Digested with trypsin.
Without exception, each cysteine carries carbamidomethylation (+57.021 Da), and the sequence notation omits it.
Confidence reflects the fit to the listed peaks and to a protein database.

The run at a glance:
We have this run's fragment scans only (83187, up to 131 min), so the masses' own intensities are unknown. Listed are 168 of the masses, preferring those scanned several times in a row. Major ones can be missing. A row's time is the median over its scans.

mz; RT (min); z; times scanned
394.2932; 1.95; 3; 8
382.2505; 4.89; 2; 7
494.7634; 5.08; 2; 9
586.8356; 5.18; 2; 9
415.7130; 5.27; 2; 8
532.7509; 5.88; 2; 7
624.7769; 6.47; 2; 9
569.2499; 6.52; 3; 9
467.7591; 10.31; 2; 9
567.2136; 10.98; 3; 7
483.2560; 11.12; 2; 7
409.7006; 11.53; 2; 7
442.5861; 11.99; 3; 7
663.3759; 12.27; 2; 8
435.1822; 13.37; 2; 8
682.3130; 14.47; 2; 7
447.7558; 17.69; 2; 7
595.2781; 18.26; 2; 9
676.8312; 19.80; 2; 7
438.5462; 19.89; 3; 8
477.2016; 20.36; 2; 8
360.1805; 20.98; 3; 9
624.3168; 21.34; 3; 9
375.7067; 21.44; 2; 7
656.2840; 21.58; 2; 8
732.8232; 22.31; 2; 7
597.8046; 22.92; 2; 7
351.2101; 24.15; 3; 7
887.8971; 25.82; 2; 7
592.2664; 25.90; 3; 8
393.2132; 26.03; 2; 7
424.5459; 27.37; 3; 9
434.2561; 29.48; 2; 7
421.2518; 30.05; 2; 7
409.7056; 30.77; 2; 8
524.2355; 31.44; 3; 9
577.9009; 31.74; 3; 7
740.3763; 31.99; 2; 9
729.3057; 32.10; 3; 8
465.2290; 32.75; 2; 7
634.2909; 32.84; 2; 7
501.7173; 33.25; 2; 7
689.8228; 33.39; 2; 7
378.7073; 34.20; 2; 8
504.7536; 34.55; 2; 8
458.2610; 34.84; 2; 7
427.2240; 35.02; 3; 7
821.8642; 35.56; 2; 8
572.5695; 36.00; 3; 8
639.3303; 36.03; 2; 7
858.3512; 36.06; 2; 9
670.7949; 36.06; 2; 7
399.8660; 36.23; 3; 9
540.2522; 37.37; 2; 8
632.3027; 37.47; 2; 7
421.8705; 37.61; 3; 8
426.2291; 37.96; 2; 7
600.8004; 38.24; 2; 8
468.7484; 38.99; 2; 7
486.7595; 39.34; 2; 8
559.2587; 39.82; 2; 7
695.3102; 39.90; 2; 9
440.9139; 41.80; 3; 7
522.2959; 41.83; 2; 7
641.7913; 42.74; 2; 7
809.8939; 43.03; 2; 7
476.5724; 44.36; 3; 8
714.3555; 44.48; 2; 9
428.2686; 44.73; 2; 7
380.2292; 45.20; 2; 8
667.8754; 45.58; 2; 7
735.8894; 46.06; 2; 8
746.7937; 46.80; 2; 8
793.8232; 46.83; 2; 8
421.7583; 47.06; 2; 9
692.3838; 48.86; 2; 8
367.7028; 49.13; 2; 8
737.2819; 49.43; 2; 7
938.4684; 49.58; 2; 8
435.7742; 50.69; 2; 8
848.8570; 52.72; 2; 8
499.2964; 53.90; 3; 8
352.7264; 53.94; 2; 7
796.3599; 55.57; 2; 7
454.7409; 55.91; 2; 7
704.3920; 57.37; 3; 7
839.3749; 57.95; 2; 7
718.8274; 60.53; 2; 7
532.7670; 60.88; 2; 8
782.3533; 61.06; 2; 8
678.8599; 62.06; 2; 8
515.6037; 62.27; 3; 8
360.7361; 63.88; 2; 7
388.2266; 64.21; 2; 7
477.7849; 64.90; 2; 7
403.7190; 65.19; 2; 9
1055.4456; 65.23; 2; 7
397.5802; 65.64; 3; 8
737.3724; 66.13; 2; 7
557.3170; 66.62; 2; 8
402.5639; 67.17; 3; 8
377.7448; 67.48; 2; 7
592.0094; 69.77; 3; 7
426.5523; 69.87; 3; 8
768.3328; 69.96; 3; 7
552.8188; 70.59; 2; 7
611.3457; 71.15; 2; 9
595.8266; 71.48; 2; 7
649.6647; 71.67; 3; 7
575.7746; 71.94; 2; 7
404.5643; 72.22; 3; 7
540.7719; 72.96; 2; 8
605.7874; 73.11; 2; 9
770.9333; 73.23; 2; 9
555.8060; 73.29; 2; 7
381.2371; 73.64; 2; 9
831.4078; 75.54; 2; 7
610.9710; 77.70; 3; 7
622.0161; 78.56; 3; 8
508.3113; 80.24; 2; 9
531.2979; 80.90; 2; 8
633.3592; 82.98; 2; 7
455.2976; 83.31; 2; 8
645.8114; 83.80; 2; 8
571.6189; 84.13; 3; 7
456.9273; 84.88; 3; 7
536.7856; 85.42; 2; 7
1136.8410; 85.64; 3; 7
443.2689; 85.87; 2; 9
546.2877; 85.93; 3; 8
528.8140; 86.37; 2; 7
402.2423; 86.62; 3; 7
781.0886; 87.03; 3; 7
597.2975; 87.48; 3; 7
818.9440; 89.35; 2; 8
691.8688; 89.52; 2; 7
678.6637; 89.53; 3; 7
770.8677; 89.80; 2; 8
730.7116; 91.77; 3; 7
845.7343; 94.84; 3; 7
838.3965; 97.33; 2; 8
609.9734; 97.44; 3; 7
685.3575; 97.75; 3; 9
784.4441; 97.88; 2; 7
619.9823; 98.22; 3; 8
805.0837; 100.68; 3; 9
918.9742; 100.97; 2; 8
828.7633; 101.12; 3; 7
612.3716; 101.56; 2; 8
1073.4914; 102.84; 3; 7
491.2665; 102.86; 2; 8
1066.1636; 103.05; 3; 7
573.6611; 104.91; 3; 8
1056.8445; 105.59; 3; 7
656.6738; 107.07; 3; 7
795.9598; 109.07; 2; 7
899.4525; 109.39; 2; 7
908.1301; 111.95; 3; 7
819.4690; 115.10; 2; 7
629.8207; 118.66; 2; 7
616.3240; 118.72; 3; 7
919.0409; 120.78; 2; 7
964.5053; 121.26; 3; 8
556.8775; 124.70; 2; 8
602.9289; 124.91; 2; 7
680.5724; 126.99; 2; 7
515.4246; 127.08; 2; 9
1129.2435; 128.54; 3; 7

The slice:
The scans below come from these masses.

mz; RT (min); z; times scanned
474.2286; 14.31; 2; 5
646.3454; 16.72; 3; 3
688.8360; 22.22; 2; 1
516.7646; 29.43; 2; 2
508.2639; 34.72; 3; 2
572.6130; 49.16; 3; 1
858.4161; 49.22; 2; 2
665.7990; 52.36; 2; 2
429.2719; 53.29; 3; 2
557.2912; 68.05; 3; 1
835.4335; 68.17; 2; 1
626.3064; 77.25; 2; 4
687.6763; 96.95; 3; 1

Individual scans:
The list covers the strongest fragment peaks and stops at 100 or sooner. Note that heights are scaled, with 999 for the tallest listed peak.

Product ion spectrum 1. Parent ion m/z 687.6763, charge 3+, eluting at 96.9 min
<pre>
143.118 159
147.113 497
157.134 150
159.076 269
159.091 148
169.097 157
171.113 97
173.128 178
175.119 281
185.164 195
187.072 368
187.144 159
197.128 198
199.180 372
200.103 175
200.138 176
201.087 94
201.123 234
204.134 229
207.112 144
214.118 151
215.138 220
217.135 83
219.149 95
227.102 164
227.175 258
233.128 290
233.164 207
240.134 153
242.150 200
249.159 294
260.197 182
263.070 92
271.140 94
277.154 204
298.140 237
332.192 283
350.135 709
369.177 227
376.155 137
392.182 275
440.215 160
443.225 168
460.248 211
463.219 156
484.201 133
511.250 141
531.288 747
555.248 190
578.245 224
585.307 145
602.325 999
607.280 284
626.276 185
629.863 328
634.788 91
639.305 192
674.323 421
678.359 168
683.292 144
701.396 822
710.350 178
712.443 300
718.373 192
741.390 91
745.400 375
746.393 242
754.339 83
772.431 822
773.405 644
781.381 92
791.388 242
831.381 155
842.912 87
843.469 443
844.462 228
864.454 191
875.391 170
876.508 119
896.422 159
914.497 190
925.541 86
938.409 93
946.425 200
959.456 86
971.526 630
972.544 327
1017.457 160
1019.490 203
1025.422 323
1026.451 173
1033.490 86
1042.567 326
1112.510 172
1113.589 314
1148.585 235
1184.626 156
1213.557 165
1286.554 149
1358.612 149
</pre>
Potential peptides:
- GEYLDPEAAAAGAAAVAAQGQK selected as M+2 (99%)
Explained peaks: y1 (147.113), y3 (332.192), y4 (460.248), y5 (531.288), y6 (602.325), y7 (701.396), y8 (772.431), y9 (843.469), y10 (914.497), y11 (971.526), y12 (1042.567), y13 (1113.589), y14 (1184.626), y17++ (741.390), b2 (187.072), b3 (350.135), b4 (463.219), b5 (578.245), b9 (946.425), b10 (1017.457), b15 (1358.612), y4-NH3 (443.225), a2 (159.076), int AAG (200.103), int AAA (214.118), int AAV (242.150), int AAQ (271.140), int PEA (298.140), int PEAA (369.177), int YLD (392.182), int PEAAA (440.215), int PEAAAA (511.250)

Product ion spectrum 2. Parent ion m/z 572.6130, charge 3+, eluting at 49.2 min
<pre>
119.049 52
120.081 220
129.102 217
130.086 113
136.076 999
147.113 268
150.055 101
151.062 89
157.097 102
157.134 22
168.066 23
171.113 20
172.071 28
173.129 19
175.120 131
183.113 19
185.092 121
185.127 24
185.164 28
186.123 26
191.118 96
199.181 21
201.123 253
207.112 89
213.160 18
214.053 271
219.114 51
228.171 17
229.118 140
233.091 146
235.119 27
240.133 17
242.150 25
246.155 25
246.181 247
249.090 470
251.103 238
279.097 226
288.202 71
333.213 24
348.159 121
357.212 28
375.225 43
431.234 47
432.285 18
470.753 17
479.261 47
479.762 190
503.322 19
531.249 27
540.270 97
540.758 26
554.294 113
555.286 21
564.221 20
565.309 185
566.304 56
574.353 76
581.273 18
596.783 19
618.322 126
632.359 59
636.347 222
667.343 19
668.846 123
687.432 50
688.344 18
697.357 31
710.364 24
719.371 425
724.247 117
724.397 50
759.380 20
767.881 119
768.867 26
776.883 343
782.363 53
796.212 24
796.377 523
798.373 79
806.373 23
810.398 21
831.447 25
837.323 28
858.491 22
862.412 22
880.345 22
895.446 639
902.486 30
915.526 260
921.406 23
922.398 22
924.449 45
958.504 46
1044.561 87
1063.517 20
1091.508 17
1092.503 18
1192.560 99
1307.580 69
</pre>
Potential peptides:
- YDTTQGRFDGTVEVK (99%)
Explained peaks: y1 (147.113), y2 (246.181), y3 (375.225), y6 (632.359), y10++ (554.294), y11++ (618.322), y12++ (668.846), y13++ (719.371), y14++ (776.883), b2 (279.097), y1-H2O (129.102), y1-NH3 (130.086), y2-H2O (228.171), y3-H2O (357.212), y13-H2O++ (710.364), y14-H2O++ (767.881), a2 (251.103), imm(F) (120.081), imm(Y) (136.076)
Likely interfering peptide: TM[+15.9949]VCAGGYIR (2+, m/z 572.27): y1 (175.120), b2 (249.090), y2 (288.202), b3 (348.159), y5 (565.309), y6 (636.347), y7 (796.377), y8 (895.446)

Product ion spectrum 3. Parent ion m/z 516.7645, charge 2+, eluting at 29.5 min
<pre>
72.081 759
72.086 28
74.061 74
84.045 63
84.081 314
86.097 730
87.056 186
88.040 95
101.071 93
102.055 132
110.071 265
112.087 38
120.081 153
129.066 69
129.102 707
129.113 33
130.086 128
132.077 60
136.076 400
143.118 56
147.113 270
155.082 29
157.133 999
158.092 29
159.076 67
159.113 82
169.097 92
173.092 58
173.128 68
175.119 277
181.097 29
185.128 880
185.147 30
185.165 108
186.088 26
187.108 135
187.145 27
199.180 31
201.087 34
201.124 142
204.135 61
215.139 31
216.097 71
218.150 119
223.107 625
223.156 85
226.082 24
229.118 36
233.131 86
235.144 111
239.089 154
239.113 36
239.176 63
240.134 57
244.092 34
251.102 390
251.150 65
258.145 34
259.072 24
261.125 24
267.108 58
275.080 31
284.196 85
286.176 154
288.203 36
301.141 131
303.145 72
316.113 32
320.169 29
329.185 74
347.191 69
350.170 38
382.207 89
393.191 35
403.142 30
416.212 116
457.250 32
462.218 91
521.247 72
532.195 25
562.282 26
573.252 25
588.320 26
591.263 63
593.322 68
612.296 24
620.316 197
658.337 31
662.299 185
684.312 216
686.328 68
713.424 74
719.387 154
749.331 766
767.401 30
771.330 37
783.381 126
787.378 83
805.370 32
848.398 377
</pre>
Potential peptides:
- ALVSAEDEAK (99%)
Explained peaks: y1 (147.113), y2 (218.150), y3 (347.191), y4 (462.218), y5 (591.263), y6 (662.299), y7 (749.331), y8 (848.398), b2 (185.128), b3 (284.196), b7 (686.328), y1-H2O (129.102), y1-NH3 (130.086), y2-NH3 (201.124), y3-H2O (329.185), y5-H2O (573.252), a2 (157.133), a7 (658.337), int SA (159.076), int VS-CO (159.113), int VS-H2O (169.097), int AE-CO (173.092), int VS (187.108), int AE (201.087), int VSA-H2O (240.134), int VSA (258.145), int AED (316.113), int SAED (403.142), imm(V) (72.081), imm(E-H2O) (84.045), imm(K-NH3) (84.081), imm(L/I) (86.097), imm(D) (88.040), imm(E) (102.055)

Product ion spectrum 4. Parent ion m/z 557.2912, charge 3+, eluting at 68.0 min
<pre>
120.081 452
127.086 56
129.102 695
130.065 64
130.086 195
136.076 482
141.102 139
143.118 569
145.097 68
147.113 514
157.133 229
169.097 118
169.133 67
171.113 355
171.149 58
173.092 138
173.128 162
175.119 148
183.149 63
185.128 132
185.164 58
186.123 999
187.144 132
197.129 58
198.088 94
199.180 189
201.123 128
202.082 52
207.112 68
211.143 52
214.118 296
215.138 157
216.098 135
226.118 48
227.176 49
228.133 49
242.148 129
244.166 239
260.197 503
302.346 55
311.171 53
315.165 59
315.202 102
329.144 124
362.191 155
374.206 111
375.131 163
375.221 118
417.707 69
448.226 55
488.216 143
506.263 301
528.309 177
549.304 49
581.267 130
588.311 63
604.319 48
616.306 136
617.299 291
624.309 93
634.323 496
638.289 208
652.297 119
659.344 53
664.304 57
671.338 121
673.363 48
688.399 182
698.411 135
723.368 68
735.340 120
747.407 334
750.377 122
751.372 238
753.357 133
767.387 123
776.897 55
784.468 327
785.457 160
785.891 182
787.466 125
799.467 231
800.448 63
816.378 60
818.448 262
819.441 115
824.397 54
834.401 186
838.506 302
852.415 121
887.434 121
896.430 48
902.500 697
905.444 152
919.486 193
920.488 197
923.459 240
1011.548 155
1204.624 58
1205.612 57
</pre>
Potential peptides:
- VAGTHDGITAIQMDIK (99%)
Explained peaks: y1 (147.113), y2 (260.197), y3 (375.221), y4 (506.263), y5 (634.323), y6 (747.407), y6++ (374.206), y7 (818.448), y8 (919.486), y11 (1204.624), y12++ (671.338), y14++ (750.377), y15++ (785.891), b2 (171.113), b3 (228.133), b6 (581.267), b7 (638.289), b8 (751.372), b9 (852.415), b10 (923.459), y1-H2O (129.102), y1-NH3 (130.086), y5-H2O (616.306), y5-NH3 (617.299), y15-H2O++ (776.897), b4-H2O (311.171), b5-H2O (448.226), b9-H2O (834.401), b9-H2O++ (417.707), b10-H2O (905.444), a2 (143.118), int QMD (375.131), int IQMD (488.216), y8 M+1 (920.488)

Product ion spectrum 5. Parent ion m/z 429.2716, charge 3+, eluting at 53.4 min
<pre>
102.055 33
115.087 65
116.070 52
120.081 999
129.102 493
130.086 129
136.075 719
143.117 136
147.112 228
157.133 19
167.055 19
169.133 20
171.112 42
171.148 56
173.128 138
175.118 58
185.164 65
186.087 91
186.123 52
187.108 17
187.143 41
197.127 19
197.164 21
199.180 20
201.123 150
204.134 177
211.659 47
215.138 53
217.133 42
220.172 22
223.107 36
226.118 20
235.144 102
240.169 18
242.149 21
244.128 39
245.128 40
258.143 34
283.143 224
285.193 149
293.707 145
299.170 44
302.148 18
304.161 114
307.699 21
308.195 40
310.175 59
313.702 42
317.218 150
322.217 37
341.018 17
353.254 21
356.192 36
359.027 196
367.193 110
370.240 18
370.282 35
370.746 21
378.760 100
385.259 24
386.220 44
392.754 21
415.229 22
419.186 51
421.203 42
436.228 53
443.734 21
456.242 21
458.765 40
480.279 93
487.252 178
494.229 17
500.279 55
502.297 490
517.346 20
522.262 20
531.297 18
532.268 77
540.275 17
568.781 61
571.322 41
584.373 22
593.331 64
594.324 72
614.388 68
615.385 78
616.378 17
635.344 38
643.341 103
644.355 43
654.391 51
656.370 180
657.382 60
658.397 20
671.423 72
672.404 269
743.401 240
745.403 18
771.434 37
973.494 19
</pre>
Potential peptides:
- KKIPFGIGQIGK (99%)
Explained peaks: y1 (147.112), y2 (204.134), y3 (317.218), y5 (502.297), y6 (615.385), y6++ (308.195), y7 (672.404), y9++ (458.765), b2++ (129.102), b3 (370.282), b6 (671.423), b7++ (392.754), y1-NH3 (130.086), y2-H2O (186.123), y2-NH3 (187.108), b2-NH3 (240.169), b3-NH3 (353.254), b6-NH3 (654.391), int IGQ (299.170), int PFG (302.148), int GIGQ (356.192), imm(F) (120.081)

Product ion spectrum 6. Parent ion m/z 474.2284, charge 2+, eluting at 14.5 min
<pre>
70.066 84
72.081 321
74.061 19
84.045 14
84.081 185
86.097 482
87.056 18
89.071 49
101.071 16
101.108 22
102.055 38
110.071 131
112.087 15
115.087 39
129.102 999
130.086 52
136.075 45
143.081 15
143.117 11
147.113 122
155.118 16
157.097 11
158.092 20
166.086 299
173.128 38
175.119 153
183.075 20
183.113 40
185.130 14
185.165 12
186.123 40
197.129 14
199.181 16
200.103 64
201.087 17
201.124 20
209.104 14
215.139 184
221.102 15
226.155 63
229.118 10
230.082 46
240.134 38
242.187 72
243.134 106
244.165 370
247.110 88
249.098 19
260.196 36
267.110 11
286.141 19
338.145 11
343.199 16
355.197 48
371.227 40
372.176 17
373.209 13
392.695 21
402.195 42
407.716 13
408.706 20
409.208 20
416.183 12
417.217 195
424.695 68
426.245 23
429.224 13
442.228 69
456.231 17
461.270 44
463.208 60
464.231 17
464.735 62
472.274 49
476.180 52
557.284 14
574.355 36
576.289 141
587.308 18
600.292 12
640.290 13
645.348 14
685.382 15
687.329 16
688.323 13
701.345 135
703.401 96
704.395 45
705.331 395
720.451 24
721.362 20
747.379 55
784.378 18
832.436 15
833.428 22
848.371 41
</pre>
Potential peptides:
- VM[+15.9949]NDVEPK (99%)
Explained peaks: y1 (147.113), y2 (244.165), y3 (373.209), y4 (472.274), y5 (587.308), y6 (701.345), y7 (848.371), y7++ (424.695), b2 (247.110), b4 (476.180), y1-H2O (129.102), y1-NH3 (130.086), y2-H2O (226.155), y3-H2O (355.197), y7-CH4SO (784.378), y7-CH4SO++ (392.695), y7-NH3++ (416.183), b2-CH4SO (183.113), b6-CH4SO (640.290), precursor-CH4SO++ (442.228), imm(P) (70.066), imm(V) (72.081), imm(E-H2O) (84.045), imm(K-NH3) (84.081), imm(N) (87.056), imm(K) (101.108), imm(E) (102.055)

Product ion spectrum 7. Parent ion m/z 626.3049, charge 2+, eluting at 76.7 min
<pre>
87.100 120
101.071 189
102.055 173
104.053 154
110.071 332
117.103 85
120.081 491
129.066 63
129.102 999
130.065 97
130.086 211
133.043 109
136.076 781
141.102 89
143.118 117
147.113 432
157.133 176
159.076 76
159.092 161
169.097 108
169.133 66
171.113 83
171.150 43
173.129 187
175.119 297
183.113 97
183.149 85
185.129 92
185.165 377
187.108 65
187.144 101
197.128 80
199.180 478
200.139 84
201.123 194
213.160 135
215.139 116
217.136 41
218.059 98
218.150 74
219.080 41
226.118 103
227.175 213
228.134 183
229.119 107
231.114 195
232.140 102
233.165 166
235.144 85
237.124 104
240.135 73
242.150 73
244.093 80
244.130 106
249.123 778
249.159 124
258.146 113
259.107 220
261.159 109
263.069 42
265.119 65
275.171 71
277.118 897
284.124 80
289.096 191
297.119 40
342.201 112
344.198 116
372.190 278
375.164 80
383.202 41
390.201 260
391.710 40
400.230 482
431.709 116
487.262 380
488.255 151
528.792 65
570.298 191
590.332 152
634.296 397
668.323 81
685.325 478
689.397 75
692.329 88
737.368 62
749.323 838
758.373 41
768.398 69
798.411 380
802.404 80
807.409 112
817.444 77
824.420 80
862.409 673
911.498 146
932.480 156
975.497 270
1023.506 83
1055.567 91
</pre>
Potential peptides:
- EFLLDM[+15.9949]SPAGR (99%)
Explained peaks: y1 (175.119), y2 (232.140), y4 (400.230), y5 (487.262), y6 (634.296), y7 (749.323), y7++ (375.164), y8 (862.409), y8++ (431.709), y9 (975.497), y9++ (488.255), b2 (277.118), b3 (390.201), y4-NH3 (383.202), y6-CH4SO (570.298), y7-CH4SO (685.325), y8-CH4SO (798.411), y9-CH4SO (911.498), b2-H2O (259.107), b3-H2O (372.190), a1 (102.055), a2 (249.123), int PAG (226.118), int LLD (342.201), imm(M) (104.053), imm(F) (120.081)

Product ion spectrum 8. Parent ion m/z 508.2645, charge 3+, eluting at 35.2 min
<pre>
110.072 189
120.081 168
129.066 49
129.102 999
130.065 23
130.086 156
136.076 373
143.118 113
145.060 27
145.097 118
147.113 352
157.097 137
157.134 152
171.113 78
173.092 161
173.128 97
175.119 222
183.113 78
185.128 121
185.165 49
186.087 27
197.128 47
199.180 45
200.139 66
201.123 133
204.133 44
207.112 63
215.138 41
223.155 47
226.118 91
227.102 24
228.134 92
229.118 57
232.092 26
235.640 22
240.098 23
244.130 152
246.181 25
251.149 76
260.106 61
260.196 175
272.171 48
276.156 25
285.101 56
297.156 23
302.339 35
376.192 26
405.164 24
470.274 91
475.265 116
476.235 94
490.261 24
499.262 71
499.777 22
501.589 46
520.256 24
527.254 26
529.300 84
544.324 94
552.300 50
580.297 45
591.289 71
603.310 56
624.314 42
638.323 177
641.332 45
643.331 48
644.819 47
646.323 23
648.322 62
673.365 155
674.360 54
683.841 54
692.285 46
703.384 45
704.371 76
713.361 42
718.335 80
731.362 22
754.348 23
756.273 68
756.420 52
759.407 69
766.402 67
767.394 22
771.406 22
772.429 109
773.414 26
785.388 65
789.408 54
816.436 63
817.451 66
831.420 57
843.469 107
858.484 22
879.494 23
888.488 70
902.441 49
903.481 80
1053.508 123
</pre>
Potential peptides:
- GVANKPWEGNPTPR (99%)
Explained peaks: y1 (175.119), y2 (272.171), y6 (641.332), y11++ (648.322), y12++ (683.841), b2 (157.097), b3 (228.134), b5 (470.274), b5++ (235.640), b10 (1053.508), b10++ (527.254), y6-NH3 (624.314), a2 (129.102), a3 (200.139)

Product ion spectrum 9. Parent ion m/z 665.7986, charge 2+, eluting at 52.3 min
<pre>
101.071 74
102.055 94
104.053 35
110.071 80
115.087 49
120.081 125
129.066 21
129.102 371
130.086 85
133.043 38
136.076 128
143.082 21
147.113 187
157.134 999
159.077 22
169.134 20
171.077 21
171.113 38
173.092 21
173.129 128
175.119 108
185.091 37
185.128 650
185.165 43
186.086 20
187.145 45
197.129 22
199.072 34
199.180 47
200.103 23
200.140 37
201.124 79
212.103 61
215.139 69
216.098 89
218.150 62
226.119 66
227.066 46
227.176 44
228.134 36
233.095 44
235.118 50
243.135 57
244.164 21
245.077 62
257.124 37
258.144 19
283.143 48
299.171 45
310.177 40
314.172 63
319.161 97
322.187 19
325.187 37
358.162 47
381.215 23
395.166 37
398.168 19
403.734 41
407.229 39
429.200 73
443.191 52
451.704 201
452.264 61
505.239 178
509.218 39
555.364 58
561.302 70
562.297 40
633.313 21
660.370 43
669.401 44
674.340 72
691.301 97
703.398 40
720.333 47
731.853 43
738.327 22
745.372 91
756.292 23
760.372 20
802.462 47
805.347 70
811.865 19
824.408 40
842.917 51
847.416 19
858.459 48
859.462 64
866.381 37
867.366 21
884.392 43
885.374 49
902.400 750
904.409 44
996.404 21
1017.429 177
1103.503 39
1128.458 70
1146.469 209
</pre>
Potential peptides:
- ALEDPNGEWGDK (99%)
Explained peaks: y1 (147.113), y3 (319.161), y4 (505.239), y6 (691.301), y7 (805.347), y8 (902.400), y8++ (451.704), y9 (1017.429), y9++ (509.218), y10 (1146.469), b2 (185.128), b3 (314.172), b4 (429.200), y1-H2O (129.102), y1-NH3 (130.086), y8-H2O (884.392), y8-NH3 (885.374), y8-NH3++ (443.191), y10-H2O (1128.458), a2 (157.134), int PN (212.103), int LE-CO (215.139), int ED-H2O (227.066), int LE (243.135), int ED (245.077), int LED (358.162), int PNGE (398.168), imm(E) (102.055)

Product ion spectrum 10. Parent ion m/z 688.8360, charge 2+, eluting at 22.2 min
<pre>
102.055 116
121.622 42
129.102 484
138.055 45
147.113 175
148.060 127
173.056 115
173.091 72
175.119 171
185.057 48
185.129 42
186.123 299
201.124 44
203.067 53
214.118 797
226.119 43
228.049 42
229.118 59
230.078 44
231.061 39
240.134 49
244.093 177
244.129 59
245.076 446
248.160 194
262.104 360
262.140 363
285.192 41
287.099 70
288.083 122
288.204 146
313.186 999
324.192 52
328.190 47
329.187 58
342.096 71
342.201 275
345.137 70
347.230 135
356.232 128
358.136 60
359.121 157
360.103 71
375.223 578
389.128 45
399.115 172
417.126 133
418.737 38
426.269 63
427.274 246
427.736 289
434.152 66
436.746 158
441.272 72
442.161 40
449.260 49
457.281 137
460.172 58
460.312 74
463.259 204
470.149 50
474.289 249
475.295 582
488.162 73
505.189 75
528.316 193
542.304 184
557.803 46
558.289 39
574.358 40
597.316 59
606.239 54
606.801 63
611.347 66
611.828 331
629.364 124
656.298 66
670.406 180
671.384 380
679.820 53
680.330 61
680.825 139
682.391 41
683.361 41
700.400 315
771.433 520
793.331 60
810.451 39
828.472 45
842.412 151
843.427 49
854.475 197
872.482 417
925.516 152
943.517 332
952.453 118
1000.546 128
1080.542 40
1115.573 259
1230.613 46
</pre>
Potential peptides:
- KGAVTATAATAGDNE (99%)
Explained peaks: y1 (148.060), y2 (262.104), y4 (434.152), y5 (505.189), y6 (606.239), b2 (186.123), b4 (356.232), b5 (457.281), b6 (528.316), b7 (629.364), b8 (700.400), b9 (771.433), b10 (872.482), b10++ (436.746), b11 (943.517), b12 (1000.546), b13 (1115.573), b13++ (558.289), y2-H2O (244.093), y2-NH3 (245.076), y3-H2O (359.121), y3-NH3 (360.103), y4-NH3 (417.126), y5-NH3 (488.162), b3-NH3 (240.134), b7-H2O (611.347), b8-H2O (682.391), b10-H2O (854.475), b10-H2O++ (427.736), b11-H2O (925.516), b11-H2O++ (463.259), b14-NH3++ (606.801), precursor-NH3++ (680.330), int ATA-H2O (226.119), int ATA (244.129), int GDN (287.099), int AGDN (358.136), imm(E) (102.055)

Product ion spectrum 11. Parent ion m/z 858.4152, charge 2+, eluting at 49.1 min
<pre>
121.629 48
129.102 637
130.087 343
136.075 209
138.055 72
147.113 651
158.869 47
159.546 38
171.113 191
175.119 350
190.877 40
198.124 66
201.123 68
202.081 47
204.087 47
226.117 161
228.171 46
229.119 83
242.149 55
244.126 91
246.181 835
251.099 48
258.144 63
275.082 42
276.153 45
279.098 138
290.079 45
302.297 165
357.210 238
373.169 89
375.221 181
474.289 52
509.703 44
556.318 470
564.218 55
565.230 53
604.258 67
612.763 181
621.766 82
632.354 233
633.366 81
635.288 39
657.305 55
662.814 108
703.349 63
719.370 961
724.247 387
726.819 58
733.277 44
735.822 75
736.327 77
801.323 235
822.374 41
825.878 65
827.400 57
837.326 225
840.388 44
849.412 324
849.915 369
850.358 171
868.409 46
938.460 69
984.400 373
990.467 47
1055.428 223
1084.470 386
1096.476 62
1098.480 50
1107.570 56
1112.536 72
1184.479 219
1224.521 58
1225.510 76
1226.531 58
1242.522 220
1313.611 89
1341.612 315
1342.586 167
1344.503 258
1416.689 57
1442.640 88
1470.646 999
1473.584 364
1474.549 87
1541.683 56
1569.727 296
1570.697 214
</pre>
Same neutral mass as scan 2, at another charge and at about the same time. Recurring here: scan 2's b2, y1, y2, y3, y6 and y13++.
Potential peptides:
- YDTTQGRFDGTVEVK (99%)
Explained peaks: y1 (147.113), y2 (246.181), y3 (375.221), y4 (474.289), y6 (632.354), y10 (1107.570), y13++ (719.370), b2 (279.098), b7 (822.374), b9 (1084.470), b11 (1242.522), b11++ (621.766), b12 (1341.612), b13 (1470.646), b13++ (735.822), b14 (1569.727), y1-H2O (129.102), y1-NH3 (130.087), y2-H2O (228.171), y3-H2O (357.210), b11-H2O (1224.521), b11-NH3 (1225.510), b11-H2O++ (612.763), b13-H2O++ (726.819), a2 (251.099), a12 (1313.611), precursor-H2O++ (849.412), precursor-NH3++ (849.915), int TV (201.123), int VE (229.119), int GTV (258.144), int DGTV (373.169), imm(Y) (136.075), b13++ M+1 (736.327)

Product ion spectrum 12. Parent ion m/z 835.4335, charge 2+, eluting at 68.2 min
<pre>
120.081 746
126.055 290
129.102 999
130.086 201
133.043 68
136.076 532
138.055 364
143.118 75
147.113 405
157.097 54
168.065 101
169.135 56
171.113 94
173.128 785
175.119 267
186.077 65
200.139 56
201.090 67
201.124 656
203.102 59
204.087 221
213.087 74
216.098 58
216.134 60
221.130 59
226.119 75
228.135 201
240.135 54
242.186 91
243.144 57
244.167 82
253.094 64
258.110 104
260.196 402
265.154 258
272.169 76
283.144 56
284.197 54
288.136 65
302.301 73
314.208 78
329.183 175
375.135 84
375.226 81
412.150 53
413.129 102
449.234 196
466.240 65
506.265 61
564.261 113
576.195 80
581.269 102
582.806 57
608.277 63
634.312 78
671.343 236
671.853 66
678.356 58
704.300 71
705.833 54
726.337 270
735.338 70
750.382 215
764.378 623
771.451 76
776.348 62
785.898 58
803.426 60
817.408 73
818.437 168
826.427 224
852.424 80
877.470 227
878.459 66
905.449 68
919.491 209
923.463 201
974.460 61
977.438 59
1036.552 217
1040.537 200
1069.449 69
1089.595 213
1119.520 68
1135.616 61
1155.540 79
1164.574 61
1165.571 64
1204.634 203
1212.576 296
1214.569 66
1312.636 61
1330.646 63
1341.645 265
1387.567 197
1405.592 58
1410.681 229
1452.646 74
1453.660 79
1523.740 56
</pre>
Same neutral mass as scan 4, in a different charge state and at about the same time. Recurring here: scan 4's y4, y5, y7, y8, y11, y12++, y14++ and y15++.
Potential peptides:
- VAGTHDGITAIQMDIK (99%)
Explained peaks: y1 (147.113), y2 (260.196), y3 (375.226), y4 (506.265), y5 (634.312), y7 (818.437), y8 (919.491), y10 (1089.595), y11 (1204.634), y12++ (671.343), y14++ (750.382), y15++ (785.898), b2 (171.113), b3 (228.135), b4 (329.183), b5 (466.240), b6 (581.269), b9 (852.424), b10 (923.463), b11 (1036.552), b12++ (582.806), b14 (1410.681), b14++ (705.833), b15 (1523.740), y1-H2O (129.102), y1-NH3 (130.086), y2-H2O (242.186), b10-H2O (905.449), a2 (143.118), a3 (200.139), precursor-H2O++ (826.427), int QMD (375.135)

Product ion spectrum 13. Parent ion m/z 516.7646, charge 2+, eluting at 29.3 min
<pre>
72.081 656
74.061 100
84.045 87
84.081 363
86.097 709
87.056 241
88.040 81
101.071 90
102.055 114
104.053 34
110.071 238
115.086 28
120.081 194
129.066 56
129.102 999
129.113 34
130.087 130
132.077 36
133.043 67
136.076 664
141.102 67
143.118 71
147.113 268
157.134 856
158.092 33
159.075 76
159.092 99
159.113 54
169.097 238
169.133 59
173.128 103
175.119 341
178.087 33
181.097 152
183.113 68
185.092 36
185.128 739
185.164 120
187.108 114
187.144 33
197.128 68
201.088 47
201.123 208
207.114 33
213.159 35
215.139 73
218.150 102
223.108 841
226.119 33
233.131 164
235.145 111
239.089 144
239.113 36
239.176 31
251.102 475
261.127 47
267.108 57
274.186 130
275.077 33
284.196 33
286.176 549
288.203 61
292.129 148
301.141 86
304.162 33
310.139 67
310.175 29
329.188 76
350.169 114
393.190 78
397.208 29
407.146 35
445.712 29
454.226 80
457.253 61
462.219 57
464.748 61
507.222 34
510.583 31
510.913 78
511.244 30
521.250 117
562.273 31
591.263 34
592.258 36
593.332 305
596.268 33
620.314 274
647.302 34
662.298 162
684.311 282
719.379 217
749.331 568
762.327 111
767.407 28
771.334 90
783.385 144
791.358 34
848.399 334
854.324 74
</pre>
The same precursor as scan 3 and at about the same time. The peaks in common include that scan's b3, y1, y2, y4, y5, y6, y7 and y8.
Potential peptides:
- ALVSAEDEAK (99%)
Explained peaks: y1 (147.113), y2 (218.150), y4 (462.219), y5 (591.263), y6 (662.298), y7 (749.331), y8 (848.399), b2 (185.128), b3 (284.196), y1-H2O (129.102), y1-NH3 (130.087), y2-NH3 (201.123), a2 (157.134), imm(V) (72.081), imm(E-H2O) (84.045), imm(K-NH3) (84.081), imm(L/I) (86.097), imm(D) (88.040), imm(E) (102.055)

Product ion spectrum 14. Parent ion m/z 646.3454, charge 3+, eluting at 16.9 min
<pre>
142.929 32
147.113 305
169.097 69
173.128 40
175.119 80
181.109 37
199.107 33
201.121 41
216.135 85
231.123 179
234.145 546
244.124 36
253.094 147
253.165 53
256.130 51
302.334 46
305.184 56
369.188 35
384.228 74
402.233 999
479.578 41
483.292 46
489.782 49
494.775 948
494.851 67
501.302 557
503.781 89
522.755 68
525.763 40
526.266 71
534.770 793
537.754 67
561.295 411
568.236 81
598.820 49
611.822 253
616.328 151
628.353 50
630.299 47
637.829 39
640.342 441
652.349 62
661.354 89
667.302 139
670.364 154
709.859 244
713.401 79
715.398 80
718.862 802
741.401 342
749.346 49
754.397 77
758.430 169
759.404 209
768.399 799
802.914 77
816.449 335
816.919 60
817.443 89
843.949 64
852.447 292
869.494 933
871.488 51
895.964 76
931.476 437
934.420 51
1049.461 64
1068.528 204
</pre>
Potential peptides:
- IRNANTAKHDTVDVPASK (99%)
Explained peaks: y1 (147.113), y2 (234.145), y3 (305.184), y4 (402.233), y5 (501.302), y6 (616.328), y7 (715.398), y8 (816.449), y9 (931.476), y10 (1068.528), y10++ (534.770), y11++ (598.820), b6 (670.364), b7 (741.401), b8 (869.494), b9++ (503.781), b10++ (561.295), b11++ (611.822), b12++ (661.354), b13++ (718.862), b14++ (768.399), b15++ (816.919), b16++ (852.447), b17++ (895.964), y2-H2O (216.135), y5-H2O (483.292), y10-H2O++ (525.763), y10-NH3++ (526.266), b2-NH3 (253.165), b6-H2O (652.349), b9-H2O++ (494.775), b13-H2O++ (709.859), b14-H2O++ (759.404), precursor-H2O+++ (640.342), int PA (169.097), int HD (253.094), int PAS (256.130)

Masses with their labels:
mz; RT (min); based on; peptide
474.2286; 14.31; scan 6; VM[+15.9949]NDVEPK
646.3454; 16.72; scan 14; IRNANTAKHDTVDVPASK
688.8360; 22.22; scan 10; KGAVTATAATAGDNE
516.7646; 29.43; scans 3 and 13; ALVSAEDEAK
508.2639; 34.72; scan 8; GVANKPWEGNPTPR
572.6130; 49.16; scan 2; YDTTQGRFDGTVEVK
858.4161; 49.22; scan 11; YDTTQGRFDGTVEVK
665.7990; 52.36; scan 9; ALEDPNGEWGDK
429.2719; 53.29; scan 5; KKIPFGIGQIGK
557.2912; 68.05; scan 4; VAGTHDGITAIQMDIK
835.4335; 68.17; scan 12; VAGTHDGITAIQMDIK
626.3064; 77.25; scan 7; EFLLDM[+15.9949]SPAGR
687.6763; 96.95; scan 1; GEYLDPEAAAAGAAAVAAQGQK selected as M+2